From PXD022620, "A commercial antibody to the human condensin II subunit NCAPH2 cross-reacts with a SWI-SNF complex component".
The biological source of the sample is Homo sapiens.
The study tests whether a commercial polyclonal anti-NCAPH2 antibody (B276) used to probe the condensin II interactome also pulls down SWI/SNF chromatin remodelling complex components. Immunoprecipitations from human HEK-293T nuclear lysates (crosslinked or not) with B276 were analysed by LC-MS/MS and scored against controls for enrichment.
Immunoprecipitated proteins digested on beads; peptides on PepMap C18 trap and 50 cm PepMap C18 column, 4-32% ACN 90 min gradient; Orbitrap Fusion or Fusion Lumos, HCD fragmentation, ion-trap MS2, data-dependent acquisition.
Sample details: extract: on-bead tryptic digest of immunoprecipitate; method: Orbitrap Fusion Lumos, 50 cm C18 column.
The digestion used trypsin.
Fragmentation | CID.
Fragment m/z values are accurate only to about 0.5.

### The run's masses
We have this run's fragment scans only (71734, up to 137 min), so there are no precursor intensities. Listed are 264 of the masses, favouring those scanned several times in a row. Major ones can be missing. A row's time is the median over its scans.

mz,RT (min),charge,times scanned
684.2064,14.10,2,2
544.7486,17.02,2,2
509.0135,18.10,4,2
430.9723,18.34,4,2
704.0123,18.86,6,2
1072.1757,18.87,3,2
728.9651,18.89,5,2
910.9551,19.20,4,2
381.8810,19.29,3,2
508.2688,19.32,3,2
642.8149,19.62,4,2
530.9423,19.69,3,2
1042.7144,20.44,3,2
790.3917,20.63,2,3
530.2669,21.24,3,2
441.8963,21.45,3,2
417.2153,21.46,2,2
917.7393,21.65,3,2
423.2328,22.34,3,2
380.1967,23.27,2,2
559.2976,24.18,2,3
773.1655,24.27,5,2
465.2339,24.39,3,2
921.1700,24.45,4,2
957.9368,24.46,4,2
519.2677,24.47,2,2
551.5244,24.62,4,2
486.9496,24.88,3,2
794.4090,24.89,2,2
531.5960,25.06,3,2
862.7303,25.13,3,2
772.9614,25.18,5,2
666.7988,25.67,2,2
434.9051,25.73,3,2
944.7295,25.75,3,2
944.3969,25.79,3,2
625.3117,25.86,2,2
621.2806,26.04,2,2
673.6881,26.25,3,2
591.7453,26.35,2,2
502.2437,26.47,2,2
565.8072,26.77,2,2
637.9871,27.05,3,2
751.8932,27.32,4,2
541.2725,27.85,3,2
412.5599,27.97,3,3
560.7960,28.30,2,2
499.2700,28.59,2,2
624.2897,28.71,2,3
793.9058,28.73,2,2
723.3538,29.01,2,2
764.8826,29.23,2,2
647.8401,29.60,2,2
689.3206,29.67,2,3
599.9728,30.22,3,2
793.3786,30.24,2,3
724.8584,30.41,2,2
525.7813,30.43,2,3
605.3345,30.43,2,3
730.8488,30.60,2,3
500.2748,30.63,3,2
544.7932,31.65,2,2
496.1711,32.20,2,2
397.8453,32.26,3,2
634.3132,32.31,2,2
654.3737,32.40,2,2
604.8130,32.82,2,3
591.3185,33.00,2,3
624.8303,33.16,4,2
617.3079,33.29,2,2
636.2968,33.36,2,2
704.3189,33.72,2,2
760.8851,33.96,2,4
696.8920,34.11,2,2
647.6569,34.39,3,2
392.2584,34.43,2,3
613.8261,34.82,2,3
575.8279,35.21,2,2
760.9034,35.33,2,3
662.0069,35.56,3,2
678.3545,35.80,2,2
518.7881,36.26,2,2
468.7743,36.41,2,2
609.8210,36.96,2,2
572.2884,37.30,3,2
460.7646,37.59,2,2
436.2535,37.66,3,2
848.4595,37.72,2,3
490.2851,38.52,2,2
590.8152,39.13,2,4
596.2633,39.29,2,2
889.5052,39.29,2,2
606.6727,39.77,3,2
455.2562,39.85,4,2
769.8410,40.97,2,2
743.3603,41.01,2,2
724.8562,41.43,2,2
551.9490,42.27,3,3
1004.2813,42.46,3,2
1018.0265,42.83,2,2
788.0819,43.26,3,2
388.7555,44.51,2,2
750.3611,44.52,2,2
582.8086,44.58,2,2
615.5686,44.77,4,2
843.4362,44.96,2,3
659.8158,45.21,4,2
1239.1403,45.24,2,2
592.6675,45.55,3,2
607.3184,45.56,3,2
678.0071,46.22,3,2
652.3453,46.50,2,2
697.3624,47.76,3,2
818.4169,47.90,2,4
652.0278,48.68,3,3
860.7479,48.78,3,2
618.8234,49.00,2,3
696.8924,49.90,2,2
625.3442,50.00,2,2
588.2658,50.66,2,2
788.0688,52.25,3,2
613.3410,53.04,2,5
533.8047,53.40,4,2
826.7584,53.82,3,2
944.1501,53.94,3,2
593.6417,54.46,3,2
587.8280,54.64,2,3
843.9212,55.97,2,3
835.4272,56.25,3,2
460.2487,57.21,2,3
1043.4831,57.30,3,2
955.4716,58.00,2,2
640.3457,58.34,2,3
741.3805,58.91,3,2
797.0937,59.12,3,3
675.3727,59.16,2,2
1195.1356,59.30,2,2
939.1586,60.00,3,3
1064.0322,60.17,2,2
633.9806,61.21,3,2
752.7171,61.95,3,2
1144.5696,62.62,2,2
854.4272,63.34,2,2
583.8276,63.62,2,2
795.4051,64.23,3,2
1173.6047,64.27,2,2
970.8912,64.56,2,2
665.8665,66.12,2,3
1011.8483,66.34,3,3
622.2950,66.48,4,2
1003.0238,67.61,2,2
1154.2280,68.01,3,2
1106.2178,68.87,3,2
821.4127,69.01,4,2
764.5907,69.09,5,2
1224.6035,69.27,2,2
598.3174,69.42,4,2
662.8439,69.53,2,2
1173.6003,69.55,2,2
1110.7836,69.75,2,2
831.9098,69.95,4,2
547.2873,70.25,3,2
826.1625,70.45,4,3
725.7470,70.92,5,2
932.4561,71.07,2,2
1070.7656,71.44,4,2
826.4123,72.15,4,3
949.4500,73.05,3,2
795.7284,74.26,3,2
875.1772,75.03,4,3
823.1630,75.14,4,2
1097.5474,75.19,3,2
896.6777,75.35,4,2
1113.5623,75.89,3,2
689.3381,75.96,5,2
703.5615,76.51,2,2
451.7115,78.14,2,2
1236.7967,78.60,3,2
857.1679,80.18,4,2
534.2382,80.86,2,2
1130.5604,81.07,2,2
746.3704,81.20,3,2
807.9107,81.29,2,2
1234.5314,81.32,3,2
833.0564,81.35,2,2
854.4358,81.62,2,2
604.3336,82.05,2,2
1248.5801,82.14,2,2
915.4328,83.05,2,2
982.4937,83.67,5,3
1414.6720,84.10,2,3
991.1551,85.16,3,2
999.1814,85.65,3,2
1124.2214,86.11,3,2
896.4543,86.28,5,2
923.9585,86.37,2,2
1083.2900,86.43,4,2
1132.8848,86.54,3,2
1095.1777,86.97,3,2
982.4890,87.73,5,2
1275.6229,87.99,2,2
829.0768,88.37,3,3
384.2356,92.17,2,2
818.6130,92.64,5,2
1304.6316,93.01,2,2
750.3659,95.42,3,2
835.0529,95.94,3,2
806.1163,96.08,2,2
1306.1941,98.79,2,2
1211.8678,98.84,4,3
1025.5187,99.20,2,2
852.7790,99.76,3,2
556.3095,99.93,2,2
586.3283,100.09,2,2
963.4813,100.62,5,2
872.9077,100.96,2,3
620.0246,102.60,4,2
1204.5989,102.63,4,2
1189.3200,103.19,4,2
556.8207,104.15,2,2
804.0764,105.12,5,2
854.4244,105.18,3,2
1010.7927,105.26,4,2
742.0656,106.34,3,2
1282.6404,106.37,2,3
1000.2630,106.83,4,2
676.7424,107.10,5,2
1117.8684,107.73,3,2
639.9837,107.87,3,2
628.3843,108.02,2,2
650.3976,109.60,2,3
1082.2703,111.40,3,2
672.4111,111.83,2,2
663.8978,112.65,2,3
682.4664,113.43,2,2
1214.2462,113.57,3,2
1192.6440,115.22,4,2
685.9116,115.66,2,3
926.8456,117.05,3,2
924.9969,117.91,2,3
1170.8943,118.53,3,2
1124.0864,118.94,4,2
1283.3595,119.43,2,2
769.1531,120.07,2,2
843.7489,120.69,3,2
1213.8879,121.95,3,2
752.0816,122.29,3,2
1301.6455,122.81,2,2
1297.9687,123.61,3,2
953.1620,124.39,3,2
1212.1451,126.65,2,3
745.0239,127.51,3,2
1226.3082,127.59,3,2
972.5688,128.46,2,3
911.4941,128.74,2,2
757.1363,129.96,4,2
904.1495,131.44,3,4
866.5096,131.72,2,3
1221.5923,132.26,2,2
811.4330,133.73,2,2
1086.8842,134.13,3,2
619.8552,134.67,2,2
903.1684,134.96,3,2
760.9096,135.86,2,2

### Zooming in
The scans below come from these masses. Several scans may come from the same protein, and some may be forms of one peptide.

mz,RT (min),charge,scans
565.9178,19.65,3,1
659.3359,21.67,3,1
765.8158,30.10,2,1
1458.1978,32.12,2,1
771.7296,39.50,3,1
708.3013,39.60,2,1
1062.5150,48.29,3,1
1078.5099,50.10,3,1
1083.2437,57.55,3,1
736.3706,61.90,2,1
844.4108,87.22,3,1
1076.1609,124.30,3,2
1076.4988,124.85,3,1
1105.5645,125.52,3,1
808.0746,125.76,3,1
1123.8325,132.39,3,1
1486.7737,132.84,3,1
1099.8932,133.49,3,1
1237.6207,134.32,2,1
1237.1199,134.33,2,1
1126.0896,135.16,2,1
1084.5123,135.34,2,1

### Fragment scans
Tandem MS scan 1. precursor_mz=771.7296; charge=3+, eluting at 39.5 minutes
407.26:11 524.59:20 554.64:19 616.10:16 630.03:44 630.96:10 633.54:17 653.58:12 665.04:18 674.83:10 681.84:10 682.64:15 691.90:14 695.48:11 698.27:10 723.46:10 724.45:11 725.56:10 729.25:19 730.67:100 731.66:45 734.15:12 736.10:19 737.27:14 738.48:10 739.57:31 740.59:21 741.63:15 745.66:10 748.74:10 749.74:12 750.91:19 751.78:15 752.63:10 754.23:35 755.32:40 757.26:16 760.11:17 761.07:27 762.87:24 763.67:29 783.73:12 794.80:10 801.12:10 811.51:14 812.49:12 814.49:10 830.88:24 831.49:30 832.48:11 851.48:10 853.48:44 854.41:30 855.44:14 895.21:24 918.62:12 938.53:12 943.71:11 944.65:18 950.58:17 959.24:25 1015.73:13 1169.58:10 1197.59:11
Labelled peaks: [(811.51, "y6"), (633.54, "y10(2+)"), (681.84, "y11(2+)"), (730.67, "y12(2+)"), (851.48, "y14(2+)"), (724.45, "b7"), (853.48, "b8"), (950.58, "b9"), (854.41, "b8 M+1")]
Possible peptides:
- GGRPNEIEPPPPEMPPWQKR selected as M+1 75%

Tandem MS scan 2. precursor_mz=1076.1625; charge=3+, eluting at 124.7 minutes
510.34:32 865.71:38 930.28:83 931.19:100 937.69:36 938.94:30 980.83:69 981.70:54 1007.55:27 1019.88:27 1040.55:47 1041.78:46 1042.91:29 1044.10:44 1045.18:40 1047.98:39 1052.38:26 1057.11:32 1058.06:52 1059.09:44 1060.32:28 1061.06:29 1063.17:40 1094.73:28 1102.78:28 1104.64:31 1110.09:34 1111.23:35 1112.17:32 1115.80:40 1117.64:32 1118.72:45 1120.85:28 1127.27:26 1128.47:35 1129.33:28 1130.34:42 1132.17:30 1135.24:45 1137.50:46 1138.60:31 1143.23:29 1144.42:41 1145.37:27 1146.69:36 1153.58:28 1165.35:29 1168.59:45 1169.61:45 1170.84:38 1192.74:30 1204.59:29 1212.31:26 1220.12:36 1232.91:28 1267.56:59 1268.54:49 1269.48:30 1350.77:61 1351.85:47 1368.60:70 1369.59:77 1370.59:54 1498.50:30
Labelled peaks: [(510.34, "y4"), (1040.55, "y9"), (1168.59, "y10"), (980.83, "y17(2+)"), (1267.56, "b11"), (1368.60, "b12"), (930.28, "y16(2+) or b16(2+)"), (1268.54, "b11 M+1")]
Possible peptides:
- AMFESQSEDELTPFDMSIQCIQSVYISK 60%

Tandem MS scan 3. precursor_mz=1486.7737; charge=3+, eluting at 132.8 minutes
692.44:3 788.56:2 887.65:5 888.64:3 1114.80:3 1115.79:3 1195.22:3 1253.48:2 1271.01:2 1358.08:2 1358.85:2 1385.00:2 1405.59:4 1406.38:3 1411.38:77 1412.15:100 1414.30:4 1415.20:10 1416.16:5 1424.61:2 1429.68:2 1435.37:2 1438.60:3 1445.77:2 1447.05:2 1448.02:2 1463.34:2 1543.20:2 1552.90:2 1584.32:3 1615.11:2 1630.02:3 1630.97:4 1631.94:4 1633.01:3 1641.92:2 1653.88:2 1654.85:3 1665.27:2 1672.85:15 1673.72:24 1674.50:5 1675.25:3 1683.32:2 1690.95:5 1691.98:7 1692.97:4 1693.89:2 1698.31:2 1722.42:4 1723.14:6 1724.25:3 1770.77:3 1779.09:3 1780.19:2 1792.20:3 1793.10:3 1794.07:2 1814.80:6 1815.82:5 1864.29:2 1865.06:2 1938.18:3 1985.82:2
Labelled peaks: [(692.44, "y6"), (1690.95, "y15"), (1195.22, "y21(2+)"), (1722.42, "y30(2+)"), (1779.09, "y31(2+)"), (1864.29, "y33(2+)"), (1411.38, "y37(3+)"), (1114.80, "b10"), (1385.00, "b24(2+)"), (1673.72, "y15-NH3"), (1672.85, "y29(2+) or y15-H2O"), (1115.79, "b10 M+1"), (1691.98, "y15 M+1")]
Possible peptides:
- NIPPYFVALVPQEEELDDQKIQ[Deamidated]VTPPGFQLVFLPFADDK 20%
- NIPPYFVALVPQEEELDDQ[Deamidated]KIQVTPPGFQLVFLPFADDK 15%
- NIPPYFVALVPQEEELDDQKIQVTPPGFQ[Deamidated]LVFLPFADDK 15%
- NIPPYFVALVPQ[Deamidated]EEELDDQKIQVTPPGFQLVFLPFADDK 5%
Localization is not certain.

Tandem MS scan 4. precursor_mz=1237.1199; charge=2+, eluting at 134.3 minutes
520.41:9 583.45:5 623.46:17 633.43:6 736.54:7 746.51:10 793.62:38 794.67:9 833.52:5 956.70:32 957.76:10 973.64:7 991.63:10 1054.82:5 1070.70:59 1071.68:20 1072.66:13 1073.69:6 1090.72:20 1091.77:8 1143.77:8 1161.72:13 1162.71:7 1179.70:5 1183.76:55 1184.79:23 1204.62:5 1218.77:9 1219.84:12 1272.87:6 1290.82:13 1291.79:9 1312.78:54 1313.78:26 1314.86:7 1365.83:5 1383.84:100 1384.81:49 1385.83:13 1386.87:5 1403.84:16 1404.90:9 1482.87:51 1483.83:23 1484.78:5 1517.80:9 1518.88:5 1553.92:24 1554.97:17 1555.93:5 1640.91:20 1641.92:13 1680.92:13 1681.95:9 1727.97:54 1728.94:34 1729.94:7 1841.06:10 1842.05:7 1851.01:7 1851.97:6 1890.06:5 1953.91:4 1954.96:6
Labelled peaks: [(623.46, "y5"), (736.54, "y6"), (793.62, "y7"), (956.70, "y8"), (1070.70, "y9"), (1183.76, "y10"), (1312.78, "y11"), (1383.84, "y12"), (1482.87, "y13"), (1553.92, "y14"), (1640.91, "y15"), (1727.97, "y16"), (1841.06, "y17"), (633.43, "b5"), (746.51, "b6"), (833.52, "b7"), (991.63, "b9"), (1090.72, "b10"), (1161.72, "b11"), (1290.82, "b12"), (1403.84, "b13"), (1517.80, "b14"), (1680.92, "b15"), (1851.01, "b17"), (1365.83, "y12-H2O"), (973.64, "b9-H2O"), (1143.77, "b11-H2O"), (1272.87, "b12-H2O"), (520.41, "y4 or b4"), (794.67, "y7 M+1"), (957.76, "y8 M+1"), (1071.68, "y9 M+1"), (1091.77, "b10 M+1"), (1162.71, "b11 M+1"), (1184.79, "y10 M+1"), (1291.79, "b12 M+1"), (1313.78, "y11 M+1"), (1384.81, "y12 M+1"), (1404.90, "b13 M+1"), (1483.83, "y13 M+1"), (1518.88, "b14 M+1"), (1554.97, "y14 M+1"), (1641.92, "y15 M+1"), (1681.95, "b15 M+1"), (1728.94, "y16 M+1"), (1842.05, "y17 M+1"), (1851.97, "b17 M+1")]
Possible peptides:
- FQEDLISSAVAELNYGLCLMTR 90%

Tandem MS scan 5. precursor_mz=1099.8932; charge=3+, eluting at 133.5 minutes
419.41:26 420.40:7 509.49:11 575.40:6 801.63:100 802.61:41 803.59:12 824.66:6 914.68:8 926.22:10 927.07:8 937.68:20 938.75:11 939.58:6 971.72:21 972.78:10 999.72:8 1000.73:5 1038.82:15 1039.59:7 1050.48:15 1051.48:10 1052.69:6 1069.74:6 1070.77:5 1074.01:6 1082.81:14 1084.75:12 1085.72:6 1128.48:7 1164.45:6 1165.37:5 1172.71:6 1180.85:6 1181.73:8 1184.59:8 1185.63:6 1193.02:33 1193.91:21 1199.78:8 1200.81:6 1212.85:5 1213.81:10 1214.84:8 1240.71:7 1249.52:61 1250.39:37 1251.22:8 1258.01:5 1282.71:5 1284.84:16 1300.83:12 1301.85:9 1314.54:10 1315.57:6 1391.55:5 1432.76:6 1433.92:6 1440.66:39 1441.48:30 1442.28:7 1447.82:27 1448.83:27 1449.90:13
Labelled peaks: [(419.41, "y3"), (575.40, "y5"), (801.63, "y7"), (914.68, "y8"), (971.72, "y9"), (1199.78, "y11"), (926.22, "y16(2+)"), (999.72, "y17(2+)"), (509.49, "b5"), (824.66, "b8"), (937.68, "b9"), (1084.75, "b10"), (1213.81, "b11"), (1300.83, "b12"), (1447.82, "b13"), (1050.48, "b18(2+)"), (1164.45, "b20(2+)"), (1193.02, "b21(2+)"), (1249.52, "b22(2+)"), (1440.66, "b26(2+)"), (420.40, "y3 M+1"), (802.61, "y7 M+1"), (938.75, "b9 M+1"), (972.78, "y9 M+1"), (1085.72, "b10 M+1"), (1200.81, "y11 M+1"), (1214.84, "b11 M+1"), (1301.85, "b12 M+1"), (1448.83, "b13 M+1")]
Possible peptides:
- [Gln->pyro-Glu]-QAVKVPFALFESFPEDFYVEGLPEGVPFR 90%

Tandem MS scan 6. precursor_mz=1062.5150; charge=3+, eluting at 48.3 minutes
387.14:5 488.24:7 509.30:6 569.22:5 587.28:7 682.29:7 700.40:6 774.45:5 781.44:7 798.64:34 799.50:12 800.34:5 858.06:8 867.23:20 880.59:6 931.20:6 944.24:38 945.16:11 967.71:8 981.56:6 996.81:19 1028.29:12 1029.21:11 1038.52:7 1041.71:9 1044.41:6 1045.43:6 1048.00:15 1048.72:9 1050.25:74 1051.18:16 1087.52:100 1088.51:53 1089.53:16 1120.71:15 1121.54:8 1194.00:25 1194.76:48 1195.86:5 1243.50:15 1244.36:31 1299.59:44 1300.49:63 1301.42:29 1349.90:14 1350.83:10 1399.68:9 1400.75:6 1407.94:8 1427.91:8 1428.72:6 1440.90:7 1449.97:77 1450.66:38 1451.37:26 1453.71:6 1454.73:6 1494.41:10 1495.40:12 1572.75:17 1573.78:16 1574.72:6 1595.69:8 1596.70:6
Labelled peaks: [(1087.52, "y10"), (1299.59, "y12"), (1427.91, "y13"), (1595.69, "y15"), (798.64, "y15(2+)"), (931.20, "y17(2+)"), (981.56, "y18(2+)"), (1120.71, "y20(2+)"), (1194.00, "y21(2+)"), (1243.50, "y22(2+)"), (1300.49, "y23(2+)"), (1349.90, "y24(2+)"), (1450.66, "y26(2+)"), (967.71, "y26(3+)"), (1494.41, "y27(2+)"), (996.81, "y27(3+)"), (488.24, "b5"), (587.28, "b6"), (1453.71, "b13"), (944.24, "b17(2+)"), (1050.25, "b19(2+)"), (1449.97, "b27(2+)"), (569.22, "b6-H2O"), (682.29, "b7-H2O"), (781.44, "b8-H2O"), (1572.75, "b14-H2O"), (1440.90, "b27-H2O(2+)"), (858.06, "y16-H2O(2+) or b24(3+)"), (867.23, "y16(2+) or y23(3+)"), (1088.51, "y10 M+1"), (1428.72, "y13 M+1"), (1454.73, "b13 M+1"), (1573.78, "b14-H2O M+1"), (1596.70, "y15 M+1")]
Possible peptides:
- TPSSDVLVFDYTKHPAKPDPSGECNPDLR 90%

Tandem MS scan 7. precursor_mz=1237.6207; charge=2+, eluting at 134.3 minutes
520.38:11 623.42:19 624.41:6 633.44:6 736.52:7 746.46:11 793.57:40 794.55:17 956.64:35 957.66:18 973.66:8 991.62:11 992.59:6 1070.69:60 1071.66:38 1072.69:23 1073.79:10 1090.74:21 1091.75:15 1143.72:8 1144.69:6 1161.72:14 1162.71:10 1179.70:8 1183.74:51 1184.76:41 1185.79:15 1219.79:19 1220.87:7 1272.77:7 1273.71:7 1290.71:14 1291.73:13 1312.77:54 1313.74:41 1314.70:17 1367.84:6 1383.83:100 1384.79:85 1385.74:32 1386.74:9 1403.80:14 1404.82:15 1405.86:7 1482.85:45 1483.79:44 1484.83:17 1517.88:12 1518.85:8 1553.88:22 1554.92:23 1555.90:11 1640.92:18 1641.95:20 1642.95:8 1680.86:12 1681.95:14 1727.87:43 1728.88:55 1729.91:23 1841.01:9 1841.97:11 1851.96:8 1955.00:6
Labelled peaks: [(623.42, "y5"), (736.52, "y6"), (793.57, "y7"), (956.64, "y8"), (1070.69, "y9"), (1183.74, "y10"), (1312.77, "y11"), (1383.83, "y12"), (1482.85, "y13"), (1553.88, "y14"), (1640.92, "y15"), (1727.87, "y16"), (1841.01, "y17"), (633.44, "b5"), (746.46, "b6"), (991.62, "b9"), (1090.74, "b10"), (1161.72, "b11"), (1290.71, "b12"), (1403.80, "b13"), (1517.88, "b14"), (1680.86, "b15"), (973.66, "b9-H2O"), (1143.72, "b11-H2O"), (1272.77, "b12-H2O"), (1273.71, "b12-NH3"), (520.38, "b4 or y4"), (624.41, "y5 M+1"), (794.55, "y7 M+1"), (957.66, "y8 M+1"), (992.59, "b9 M+1"), (1071.66, "y9 M+1"), (1091.75, "b10 M+1"), (1162.71, "b11 M+1"), (1184.76, "y10 M+1"), (1291.73, "b12 M+1"), (1313.74, "y11 M+1"), (1384.79, "y12 M+1"), (1404.82, "b13 M+1"), (1483.79, "y13 M+1"), (1518.85, "b14 M+1"), (1554.92, "y14 M+1"), (1641.95, "y15 M+1"), (1681.95, "b15 M+1"), (1728.88, "y16 M+1"), (1841.97, "y17 M+1")]
Possible peptides:
- FQEDLISSAVAELNYGLCLMTR selected as M+1 75%
- FQEDLISSAVAELN[+0.9840]YGLCLMTR 15%
A deamidated peptide is hard to tell from a heavier isotope of the unmodified one.

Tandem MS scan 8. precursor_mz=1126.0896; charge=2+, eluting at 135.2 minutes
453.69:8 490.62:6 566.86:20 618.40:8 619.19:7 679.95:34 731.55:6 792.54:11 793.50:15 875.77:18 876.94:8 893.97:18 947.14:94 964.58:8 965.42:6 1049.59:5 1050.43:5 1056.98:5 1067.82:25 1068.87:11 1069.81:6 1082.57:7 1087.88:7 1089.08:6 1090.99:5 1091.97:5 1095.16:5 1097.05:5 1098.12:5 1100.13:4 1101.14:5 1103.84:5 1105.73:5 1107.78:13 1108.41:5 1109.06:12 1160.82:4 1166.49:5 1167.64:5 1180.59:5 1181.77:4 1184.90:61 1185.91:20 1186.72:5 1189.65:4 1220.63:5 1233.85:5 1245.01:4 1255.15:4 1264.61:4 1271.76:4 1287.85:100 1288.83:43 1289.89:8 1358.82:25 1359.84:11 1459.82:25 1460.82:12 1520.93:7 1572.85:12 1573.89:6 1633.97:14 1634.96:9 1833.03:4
Labelled peaks: [(490.62, "y4"), (618.40, "y5"), (731.55, "y6"), (1087.88, "y9"), (1184.90, "y10"), (1287.85, "y11"), (1358.82, "y12"), (679.95, "y12(2+)"), (1459.82, "y13"), (1572.85, "y14"), (792.54, "b7"), (893.97, "b8"), (1067.82, "b10"), (1520.93, "b14"), (1633.97, "b15"), (1833.03, "b17"), (875.77, "b8-H2O"), (1049.59, "b10-H2O"), (876.94, "b8-H2O M+1"), (1068.87, "b10 M+1"), (1185.91, "y10 M+1"), (1288.83, "y11 M+1"), (1359.84, "y12 M+1"), (1460.82, "y13 M+1"), (1573.89, "y14 M+1"), (1634.96, "b15 M+1")]
Possible peptides:
- [-17.0265]-QLVEIILTACPQDLIQAEDR 90%

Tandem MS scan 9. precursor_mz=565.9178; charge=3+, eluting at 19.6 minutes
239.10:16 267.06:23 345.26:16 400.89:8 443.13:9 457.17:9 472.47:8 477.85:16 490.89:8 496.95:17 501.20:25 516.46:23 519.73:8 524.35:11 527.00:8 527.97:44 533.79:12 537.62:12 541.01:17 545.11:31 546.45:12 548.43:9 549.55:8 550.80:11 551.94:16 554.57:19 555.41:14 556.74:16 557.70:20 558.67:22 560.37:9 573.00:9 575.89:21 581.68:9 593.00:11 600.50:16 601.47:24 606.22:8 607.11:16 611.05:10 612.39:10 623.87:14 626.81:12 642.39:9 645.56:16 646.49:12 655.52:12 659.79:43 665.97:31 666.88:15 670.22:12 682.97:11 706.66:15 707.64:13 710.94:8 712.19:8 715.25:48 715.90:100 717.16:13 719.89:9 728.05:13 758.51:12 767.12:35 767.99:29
Labelled peaks: [(472.47, "y8(2+)"), (601.47, "y10(2+)"), (665.97, "y11(2+)"), (715.25, "y12(2+)"), (767.12, "y13(2+)"), (267.06, "b2"), (606.22, "b5-H2O"), (239.10, "a2")]
Possible peptides:
- YCVEEEEKAAEMHK 90%

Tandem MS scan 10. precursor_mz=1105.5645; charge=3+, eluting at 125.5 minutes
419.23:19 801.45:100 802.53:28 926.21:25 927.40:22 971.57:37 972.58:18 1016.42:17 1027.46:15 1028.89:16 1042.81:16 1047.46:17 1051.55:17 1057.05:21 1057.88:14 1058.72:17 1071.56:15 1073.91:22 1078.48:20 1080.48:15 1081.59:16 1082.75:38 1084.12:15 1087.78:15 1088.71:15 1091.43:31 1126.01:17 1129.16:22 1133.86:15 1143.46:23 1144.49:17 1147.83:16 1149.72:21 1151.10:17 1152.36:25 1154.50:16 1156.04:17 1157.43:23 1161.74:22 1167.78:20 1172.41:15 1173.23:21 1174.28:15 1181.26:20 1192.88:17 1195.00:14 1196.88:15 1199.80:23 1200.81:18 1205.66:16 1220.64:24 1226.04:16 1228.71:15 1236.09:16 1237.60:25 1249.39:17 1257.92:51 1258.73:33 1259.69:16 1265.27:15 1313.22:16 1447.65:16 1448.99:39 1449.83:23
Compared with scan 5, the neutral mass is about 17.01 Da heavier. Recurring here: that scan's y3, y7, y9, y11 and y16(2+). Moved by the same mass, divided by the ion's charge: that scan's b18(2+) to 1058.72, b22(2+) to 1257.92, b26(2+) to 1448.99.
Labelled peaks: [(419.23, "y3"), (801.45, "y7"), (971.57, "y9"), (1199.80, "y11"), (926.21, "y16(2+)"), (1181.26, "y20(2+)"), (1237.60, "y21(2+)"), (1058.72, "b18(2+)"), (1257.92, "b22(2+)"), (1448.99, "b26(2+)"), (802.53, "y7 M+1"), (972.58, "y9 M+1"), (1200.81, "y11 M+1")]
Possible peptides:
- QAVKVPFALFESFPEDFYVEGLPEGVPFR 90%

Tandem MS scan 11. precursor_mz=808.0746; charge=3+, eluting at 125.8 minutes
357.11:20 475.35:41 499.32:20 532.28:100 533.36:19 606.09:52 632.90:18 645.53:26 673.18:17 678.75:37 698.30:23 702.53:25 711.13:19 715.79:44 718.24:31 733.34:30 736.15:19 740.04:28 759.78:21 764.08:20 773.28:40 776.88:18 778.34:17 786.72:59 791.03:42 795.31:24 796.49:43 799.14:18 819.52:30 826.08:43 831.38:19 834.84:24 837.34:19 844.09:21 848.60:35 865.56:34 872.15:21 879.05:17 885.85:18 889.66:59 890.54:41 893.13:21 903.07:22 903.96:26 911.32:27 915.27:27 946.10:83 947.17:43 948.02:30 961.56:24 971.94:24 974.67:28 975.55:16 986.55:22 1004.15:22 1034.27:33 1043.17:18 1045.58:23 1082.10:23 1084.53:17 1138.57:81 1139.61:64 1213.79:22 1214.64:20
Labelled peaks: [(475.35, "y4"), (532.28, "y5"), (831.38, "y7"), (499.32, "b6"), (673.18, "b8"), (740.04, "b15(2+)"), (796.49, "b16(2+)"), (889.66, "b17(2+)"), (946.10, "b18(2+)"), (974.67, "b19(2+)"), (1082.10, "b21(2+)"), (1138.57, "b22(2+)"), (645.53, "y6 or y11(2+)"), (533.36, "y5 M+1")]
Possible peptides:
- AAEGGLSSPEFSELCIWLGSQIK 90%

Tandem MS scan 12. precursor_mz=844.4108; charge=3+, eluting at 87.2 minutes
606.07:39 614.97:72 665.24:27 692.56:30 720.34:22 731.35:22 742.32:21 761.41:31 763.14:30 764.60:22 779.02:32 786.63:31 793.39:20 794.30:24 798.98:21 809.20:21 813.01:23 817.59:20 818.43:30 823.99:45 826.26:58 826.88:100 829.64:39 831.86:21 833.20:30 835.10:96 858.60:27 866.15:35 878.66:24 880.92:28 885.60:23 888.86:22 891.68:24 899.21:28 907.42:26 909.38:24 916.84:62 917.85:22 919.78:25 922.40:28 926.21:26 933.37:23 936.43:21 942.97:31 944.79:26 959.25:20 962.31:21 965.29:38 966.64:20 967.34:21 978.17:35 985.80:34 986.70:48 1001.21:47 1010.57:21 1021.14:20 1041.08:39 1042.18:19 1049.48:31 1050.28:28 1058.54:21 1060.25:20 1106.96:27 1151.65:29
Labelled peaks: no assignments
Possible peptides: unknown

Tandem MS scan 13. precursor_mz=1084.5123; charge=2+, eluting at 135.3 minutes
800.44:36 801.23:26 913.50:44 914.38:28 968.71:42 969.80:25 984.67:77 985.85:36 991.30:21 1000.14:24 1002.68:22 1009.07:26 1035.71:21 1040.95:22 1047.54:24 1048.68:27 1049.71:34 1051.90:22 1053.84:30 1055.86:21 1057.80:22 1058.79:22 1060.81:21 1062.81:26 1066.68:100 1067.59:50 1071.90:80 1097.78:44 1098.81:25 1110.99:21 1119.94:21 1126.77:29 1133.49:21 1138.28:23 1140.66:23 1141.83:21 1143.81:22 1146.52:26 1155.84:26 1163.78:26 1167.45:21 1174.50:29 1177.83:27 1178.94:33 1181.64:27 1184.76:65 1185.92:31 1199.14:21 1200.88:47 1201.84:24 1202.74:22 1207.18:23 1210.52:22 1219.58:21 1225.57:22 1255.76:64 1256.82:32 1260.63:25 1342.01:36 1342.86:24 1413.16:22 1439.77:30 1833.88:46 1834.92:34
Labelled peaks: [(968.71, "y9"), (1071.90, "y10"), (1184.76, "y11"), (1255.76, "y12"), (1439.77, "y14"), (800.44, "b7"), (913.50, "b8"), (984.67, "b9"), (1097.78, "b10"), (1200.88, "b11"), (1833.88, "b17"), (914.38, "b8 M+1"), (969.80, "y9 M+1"), (985.85, "b9 M+1"), (1098.81, "b10 M+1"), (1185.92, "y11 M+1"), (1201.84, "b11 M+1"), (1256.82, "y12 M+1"), (1834.92, "b17 M+1")]
Possible peptides:
- [-17.0265]-QEPMLFALAICSQCSDISTK 90%

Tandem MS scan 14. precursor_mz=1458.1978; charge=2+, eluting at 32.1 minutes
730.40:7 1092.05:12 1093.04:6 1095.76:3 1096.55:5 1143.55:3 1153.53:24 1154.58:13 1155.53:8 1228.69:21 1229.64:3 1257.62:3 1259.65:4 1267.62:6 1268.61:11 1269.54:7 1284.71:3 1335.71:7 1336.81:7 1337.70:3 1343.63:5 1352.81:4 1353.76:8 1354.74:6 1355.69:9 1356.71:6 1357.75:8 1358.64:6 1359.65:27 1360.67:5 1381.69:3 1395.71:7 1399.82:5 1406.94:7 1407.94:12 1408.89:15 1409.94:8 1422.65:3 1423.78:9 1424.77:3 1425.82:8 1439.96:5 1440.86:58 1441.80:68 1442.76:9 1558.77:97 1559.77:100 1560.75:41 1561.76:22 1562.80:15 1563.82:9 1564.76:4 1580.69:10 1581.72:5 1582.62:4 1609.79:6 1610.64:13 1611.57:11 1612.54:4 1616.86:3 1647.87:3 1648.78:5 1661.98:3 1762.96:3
Labelled peaks: no assignments
Possible peptides: no reliable match

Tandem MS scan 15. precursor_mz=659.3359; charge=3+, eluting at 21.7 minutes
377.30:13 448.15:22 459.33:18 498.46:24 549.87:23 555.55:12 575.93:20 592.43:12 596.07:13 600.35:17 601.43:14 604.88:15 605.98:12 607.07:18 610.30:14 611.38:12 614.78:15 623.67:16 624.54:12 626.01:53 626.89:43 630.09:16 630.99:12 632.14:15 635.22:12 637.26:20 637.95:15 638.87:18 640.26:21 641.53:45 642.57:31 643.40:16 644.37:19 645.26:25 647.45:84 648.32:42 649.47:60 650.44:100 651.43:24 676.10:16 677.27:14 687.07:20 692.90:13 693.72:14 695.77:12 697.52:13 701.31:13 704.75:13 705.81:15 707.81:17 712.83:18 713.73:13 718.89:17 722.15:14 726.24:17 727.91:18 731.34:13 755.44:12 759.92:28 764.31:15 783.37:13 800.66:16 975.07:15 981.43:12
Labelled peaks: [(377.30, "y3"), (764.31, "y7"), (981.43, "y9"), (555.55, "y10(2+)"), (498.46, "b9(2+)"), (549.87, "b10(2+)"), (607.07, "b11(2+)"), (650.44, "b12(2+)"), (800.66, "b15(2+)"), (649.47, "b6-H2O"), (641.53, "b12-H2O(2+)")]
Possible peptides:
- QRPLTASLQCNSTAQTEK 90%

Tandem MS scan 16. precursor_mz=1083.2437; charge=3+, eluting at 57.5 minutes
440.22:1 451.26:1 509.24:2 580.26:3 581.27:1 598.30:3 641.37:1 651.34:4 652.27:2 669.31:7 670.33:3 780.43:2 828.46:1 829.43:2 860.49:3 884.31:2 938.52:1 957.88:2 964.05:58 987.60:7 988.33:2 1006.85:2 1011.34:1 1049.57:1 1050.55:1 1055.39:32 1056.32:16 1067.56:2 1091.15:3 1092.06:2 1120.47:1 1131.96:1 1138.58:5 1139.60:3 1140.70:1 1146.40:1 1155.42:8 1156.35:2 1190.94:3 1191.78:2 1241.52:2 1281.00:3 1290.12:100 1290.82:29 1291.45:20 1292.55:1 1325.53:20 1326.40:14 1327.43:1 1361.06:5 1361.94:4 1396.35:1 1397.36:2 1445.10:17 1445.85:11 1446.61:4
Labelled peaks: [(1055.39, "y20(2+)"), (1290.12, "y25(2+)"), (860.49, "y25(3+)"), (1325.53, "y26(2+)"), (884.31, "y26(3+)"), (1361.06, "y27(2+)"), (964.05, "y29(3+)"), (987.60, "y30(3+)"), (598.30, "b7"), (669.31, "b8"), (1138.58, "b13"), (580.26, "b7-H2O"), (651.34, "b8-H2O"), (1445.10, "b30(2+) or y29(2+)"), (581.27, "b7-H2O M+1"), (652.27, "b8-H2O M+1"), (670.33, "b8 M+1"), (1139.60, "b13 M+1")]
Possible peptides:
- ESAAPAAAPTAEAPPPSVVTRPEPQALPSPAIR[Deamidated] 15%
- ESAAPAAAPTAEAPPPSVVTRPEPQ[Deamidated]ALPSPAIR 10%
- ESAAPAAAPTAEAPPPSVVTRPEPQALPSPAIR selected as M+1 5%

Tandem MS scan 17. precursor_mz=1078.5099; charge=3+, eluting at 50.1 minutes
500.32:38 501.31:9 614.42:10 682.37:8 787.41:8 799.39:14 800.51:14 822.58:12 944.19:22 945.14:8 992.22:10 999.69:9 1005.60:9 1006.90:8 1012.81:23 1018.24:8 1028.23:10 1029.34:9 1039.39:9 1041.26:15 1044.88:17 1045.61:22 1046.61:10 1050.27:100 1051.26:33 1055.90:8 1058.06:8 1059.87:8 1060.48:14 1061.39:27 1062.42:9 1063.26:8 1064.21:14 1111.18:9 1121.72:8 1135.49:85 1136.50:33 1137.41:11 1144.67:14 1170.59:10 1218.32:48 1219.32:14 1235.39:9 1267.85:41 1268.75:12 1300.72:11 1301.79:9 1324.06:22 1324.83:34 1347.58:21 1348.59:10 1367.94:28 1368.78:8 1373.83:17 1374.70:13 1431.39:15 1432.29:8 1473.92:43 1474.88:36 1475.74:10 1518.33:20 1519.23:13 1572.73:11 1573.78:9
Labelled peaks: [(500.32, "y4"), (614.42, "y5"), (1135.49, "y10"), (1347.58, "y12"), (822.58, "y15(2+)"), (1005.60, "y18(2+)"), (1144.67, "y20(2+)"), (1218.32, "y21(2+)"), (1267.85, "y22(2+)"), (1324.06, "y23(2+)"), (1373.83, "y24(2+)"), (1431.39, "y25(2+)"), (1518.33, "y27(2+)"), (1012.81, "y27(3+)"), (799.39, "b8"), (1061.39, "b10"), (944.19, "b17(2+)"), (1050.27, "b19(2+)"), (1170.59, "b22(2+)"), (1235.39, "b23(2+)"), (1367.94, "b25(2+)"), (1473.92, "b27(2+)"), (682.37, "b7-H2O"), (1041.26, "b19-H2O(2+)"), (501.31, "y4 M+1"), (1062.42, "b10 M+1"), (1136.50, "y10 M+1"), (1348.59, "y12 M+1")]
Possible peptides:
- TPSSDVLVFDYTKHPAKPDPSGEC[+47.9847]NPDLR 40%

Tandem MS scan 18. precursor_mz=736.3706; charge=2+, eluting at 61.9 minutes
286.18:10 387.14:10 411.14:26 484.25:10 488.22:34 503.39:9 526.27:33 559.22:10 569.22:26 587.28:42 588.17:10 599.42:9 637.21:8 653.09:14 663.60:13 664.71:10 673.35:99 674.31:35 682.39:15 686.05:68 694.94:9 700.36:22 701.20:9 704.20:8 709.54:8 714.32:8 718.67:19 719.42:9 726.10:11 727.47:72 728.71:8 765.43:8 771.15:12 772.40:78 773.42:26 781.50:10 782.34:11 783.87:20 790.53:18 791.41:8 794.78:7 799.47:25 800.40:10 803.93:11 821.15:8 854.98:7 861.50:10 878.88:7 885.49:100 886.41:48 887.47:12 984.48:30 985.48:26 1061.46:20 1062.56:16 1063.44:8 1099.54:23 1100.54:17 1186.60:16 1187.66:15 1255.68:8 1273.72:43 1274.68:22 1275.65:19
Against scan 6, this peptide measures about 1713.80 Da lighter. Recurring here: that scan's b5 and b6. Moved by the same mass, divided by the ion's charge: that scan's y27(2+) to 637.21 (y11(2+) here).
Labelled peaks: [(411.14, "y3"), (526.27, "y4"), (673.35, "y5"), (772.40, "y6"), (885.49, "y7"), (984.48, "y8"), (1099.54, "y9"), (1186.60, "y10"), (1273.72, "y11"), (637.21, "y11(2+)"), (686.05, "y12(2+)"), (286.18, "b3"), (488.22, "b5"), (587.28, "b6"), (700.36, "b7"), (799.47, "b8"), (1061.46, "b10"), (1255.68, "y11-H2O"), (569.22, "b6-H2O"), (682.39, "b7-H2O"), (781.50, "b8-H2O"), (727.47, "prec-H2O(2+)"), (588.17, "b6 M+1"), (674.31, "y5 M+1"), (701.20, "b7 M+1"), (773.42, "y6 M+1"), (800.40, "b8 M+1"), (886.41, "y7 M+1"), (1062.56, "b10 M+1"), (1100.54, "y9 M+1"), (1274.68, "y11 M+1")]
Possible peptides:
- TPSSDVLVFDYTK 99%

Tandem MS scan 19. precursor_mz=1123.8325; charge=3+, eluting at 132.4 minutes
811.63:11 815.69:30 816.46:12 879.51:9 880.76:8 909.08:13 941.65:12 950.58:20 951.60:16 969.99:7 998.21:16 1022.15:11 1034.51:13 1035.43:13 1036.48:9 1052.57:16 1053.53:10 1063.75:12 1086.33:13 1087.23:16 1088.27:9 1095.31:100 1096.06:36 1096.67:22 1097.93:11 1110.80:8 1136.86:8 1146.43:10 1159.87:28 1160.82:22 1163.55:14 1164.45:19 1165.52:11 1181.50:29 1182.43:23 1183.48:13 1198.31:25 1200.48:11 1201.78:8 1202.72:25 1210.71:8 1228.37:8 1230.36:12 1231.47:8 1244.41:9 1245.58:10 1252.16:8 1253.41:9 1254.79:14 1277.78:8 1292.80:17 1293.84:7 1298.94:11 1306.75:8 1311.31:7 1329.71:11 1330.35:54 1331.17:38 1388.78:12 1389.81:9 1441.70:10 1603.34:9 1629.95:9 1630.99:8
Labelled peaks: [(879.51, "y7"), (950.58, "y8"), (1063.75, "y9"), (1388.78, "y12"), (1095.31, "y19(2+)"), (1159.87, "y20(2+)"), (1052.57, "b9"), (1181.50, "b10"), (1210.71, "b21(2+)"), (1034.51, "b9-H2O"), (1035.43, "b9-NH3"), (1163.55, "b10-H2O"), (1164.45, "b10-NH3"), (1201.78, "b21-H2O(2+)"), (1036.48, "b9-NH3 M+1"), (1053.53, "b9 M+1"), (1165.52, "b10-NH3 M+1"), (1182.43, "b10 M+1"), (1389.81, "y12 M+1")]
Possible peptides:
- GFSDEDNTWEPEENLDCPDLIAEFLQSQK 90%

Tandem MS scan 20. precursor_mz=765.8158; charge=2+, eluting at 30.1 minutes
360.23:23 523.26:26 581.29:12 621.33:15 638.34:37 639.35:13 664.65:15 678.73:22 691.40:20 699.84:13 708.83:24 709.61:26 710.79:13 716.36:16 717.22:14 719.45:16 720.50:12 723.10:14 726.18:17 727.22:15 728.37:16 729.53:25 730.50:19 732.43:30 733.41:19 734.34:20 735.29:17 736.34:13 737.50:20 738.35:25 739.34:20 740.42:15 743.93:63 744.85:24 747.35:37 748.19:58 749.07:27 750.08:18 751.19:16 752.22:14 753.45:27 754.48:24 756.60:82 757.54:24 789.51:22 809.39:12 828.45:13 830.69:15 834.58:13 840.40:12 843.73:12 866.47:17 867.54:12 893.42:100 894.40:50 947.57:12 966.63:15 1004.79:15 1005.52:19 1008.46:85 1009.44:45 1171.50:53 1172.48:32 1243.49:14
Labelled peaks: [(581.29, "y5"), (893.42, "y8"), (1008.46, "y9"), (1171.50, "y10"), (360.23, "b4"), (523.26, "b5"), (638.34, "b6"), (621.33, "b6-NH3"), (756.60, "prec-H2O(2+)"), (639.35, "b6 M+1"), (894.40, "y8 M+1"), (1009.44, "y9 M+1"), (1172.48, "y10 M+1")]
Possible peptides:
- SSNAYDPSQMCAEK 90%

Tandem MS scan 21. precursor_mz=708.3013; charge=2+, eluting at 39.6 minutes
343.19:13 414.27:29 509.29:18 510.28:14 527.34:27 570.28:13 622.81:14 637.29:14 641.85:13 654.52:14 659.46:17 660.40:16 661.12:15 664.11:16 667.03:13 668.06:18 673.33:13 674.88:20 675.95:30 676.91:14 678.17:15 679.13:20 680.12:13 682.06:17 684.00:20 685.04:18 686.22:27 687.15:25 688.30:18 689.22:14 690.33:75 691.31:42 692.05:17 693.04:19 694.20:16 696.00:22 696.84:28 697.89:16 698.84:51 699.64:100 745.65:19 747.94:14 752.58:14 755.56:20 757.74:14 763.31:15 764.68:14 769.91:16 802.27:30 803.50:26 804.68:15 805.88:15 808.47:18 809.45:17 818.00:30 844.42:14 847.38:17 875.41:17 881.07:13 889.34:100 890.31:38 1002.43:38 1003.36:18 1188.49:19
Labelled peaks: [(570.28, "y4"), (802.27, "y6"), (889.34, "y7"), (1002.43, "y8"), (1188.49, "y10"), (343.19, "b3"), (414.27, "b4"), (527.34, "b5"), (509.29, "b5-H2O"), (699.64, "prec-H2O(2+)"), (890.31, "y7 M+1"), (1003.36, "y8 M+1")]
Possible peptides:
- INDALSCEYECR 90%

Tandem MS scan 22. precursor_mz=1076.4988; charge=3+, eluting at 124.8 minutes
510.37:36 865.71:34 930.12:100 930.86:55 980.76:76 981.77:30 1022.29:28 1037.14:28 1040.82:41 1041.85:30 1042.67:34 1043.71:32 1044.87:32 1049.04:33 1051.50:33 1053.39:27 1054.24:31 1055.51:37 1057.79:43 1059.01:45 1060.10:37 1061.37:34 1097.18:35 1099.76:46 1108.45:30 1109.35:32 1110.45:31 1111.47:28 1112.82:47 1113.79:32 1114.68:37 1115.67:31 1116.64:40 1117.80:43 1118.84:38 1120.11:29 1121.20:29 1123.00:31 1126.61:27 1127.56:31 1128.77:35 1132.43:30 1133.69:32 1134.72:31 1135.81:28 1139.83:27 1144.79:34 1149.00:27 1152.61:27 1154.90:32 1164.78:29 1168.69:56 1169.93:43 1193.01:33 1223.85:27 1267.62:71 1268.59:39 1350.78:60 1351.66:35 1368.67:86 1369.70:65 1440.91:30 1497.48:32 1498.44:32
Labelled peaks: [(510.37, "y4"), (1168.69, "y10"), (980.76, "y17(2+)"), (1037.14, "y18(2+)"), (1223.85, "y21(2+)"), (1267.62, "b11"), (1368.67, "b12"), (1440.91, "b25(2+)"), (1497.48, "b26(2+)"), (1126.61, "a10"), (930.12, "b16(2+) or y16(2+)"), (1268.59, "b11 M+1"), (1369.70, "b12 M+1")]
Possible peptides:
- AMFESQSEDELTPFDMSIQCIQSVYISK selected as M+1 85%

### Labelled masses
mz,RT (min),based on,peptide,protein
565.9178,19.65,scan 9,YCVEEEEKAAEMHK,GTF2I
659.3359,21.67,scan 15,QRPLTASLQCNSTAQTEK,CGGBP1
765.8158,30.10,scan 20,SSNAYDPSQMCAEK,BAZ1A
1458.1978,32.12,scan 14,not assigned,-
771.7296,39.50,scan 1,GGRPNEIEPPPPEMPPWQKR selected as M+1 (uncertain),"FAM98B (or a close relative), if the peptide is right"
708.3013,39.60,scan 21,INDALSCEYECR,FAM98B
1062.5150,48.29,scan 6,TPSSDVLVFDYTKHPAKPDPSGECNPDLR,RBBP7
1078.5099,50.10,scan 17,TPSSDVLVFDYTKHPAKPDPSGEC[+47.9847]NPDLR (only a guess),"RBBP7, if the peptide is right"
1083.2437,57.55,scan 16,ESAAPAAAPTAEAPPPSVVTRPEPQALPSPAIR[Deamidated] (only a guess),"DDX17, if the peptide is right"
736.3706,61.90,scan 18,TPSSDVLVFDYTK,RBBP7 (or a close relative)
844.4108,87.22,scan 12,not assigned,-
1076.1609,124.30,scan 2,AMFESQSEDELTPFDMSIQCIQSVYISK (uncertain),"XRCC6, if the peptide is right"
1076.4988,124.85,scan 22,AMFESQSEDELTPFDMSIQCIQSVYISK selected as M+1,XRCC6
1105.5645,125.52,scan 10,QAVKVPFALFESFPEDFYVEGLPEGVPFR,GTF2I
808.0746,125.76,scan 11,AAEGGLSSPEFSELCIWLGSQIK,FAM98B
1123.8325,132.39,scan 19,GFSDEDNTWEPEENLDCPDLIAEFLQSQK,CBX1
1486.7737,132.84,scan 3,NIPPYFVALVPQEEELDDQKIQ[Deamidated]VTPPGFQLVFLPFADDK (only a guess),"XRCC6, if the peptide is right"
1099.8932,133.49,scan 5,[Gln->pyro-Glu]-QAVKVPFALFESFPEDFYVEGLPEGVPFR,GTF2I
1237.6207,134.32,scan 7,FQEDLISSAVAELNYGLCLMTR selected as M+1 (uncertain),QRICH1
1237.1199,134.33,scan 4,FQEDLISSAVAELNYGLCLMTR,QRICH1
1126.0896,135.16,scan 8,[-17.0265]-QLVEIILTACPQDLIQAEDR,NUP205
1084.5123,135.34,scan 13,[-17.0265]-QEPMLFALAICSQCSDISTK,RO60

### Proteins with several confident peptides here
- Scans 5, 9 and 10: 2 peptides of General transcription factor II-I (GTF2I, P78347). These scans cover residues 79-92 and 753-781 of its 998 residues.
- Scans 6 and 18: 2 peptides of Histone-binding protein RBBP7 (RBBP7, Q16576). These scans cover residues 143-171 of its 425 residues. 1 of the peptides could also come from a close relative. Scan 17 may belong here too.
- Scans 11 and 21: 2 peptides of Protein FAM98B (FAM98B, Q52LJ0). These scans cover residues 38-60 and 210-221 of its 433 residues. Scan 1 may belong here too.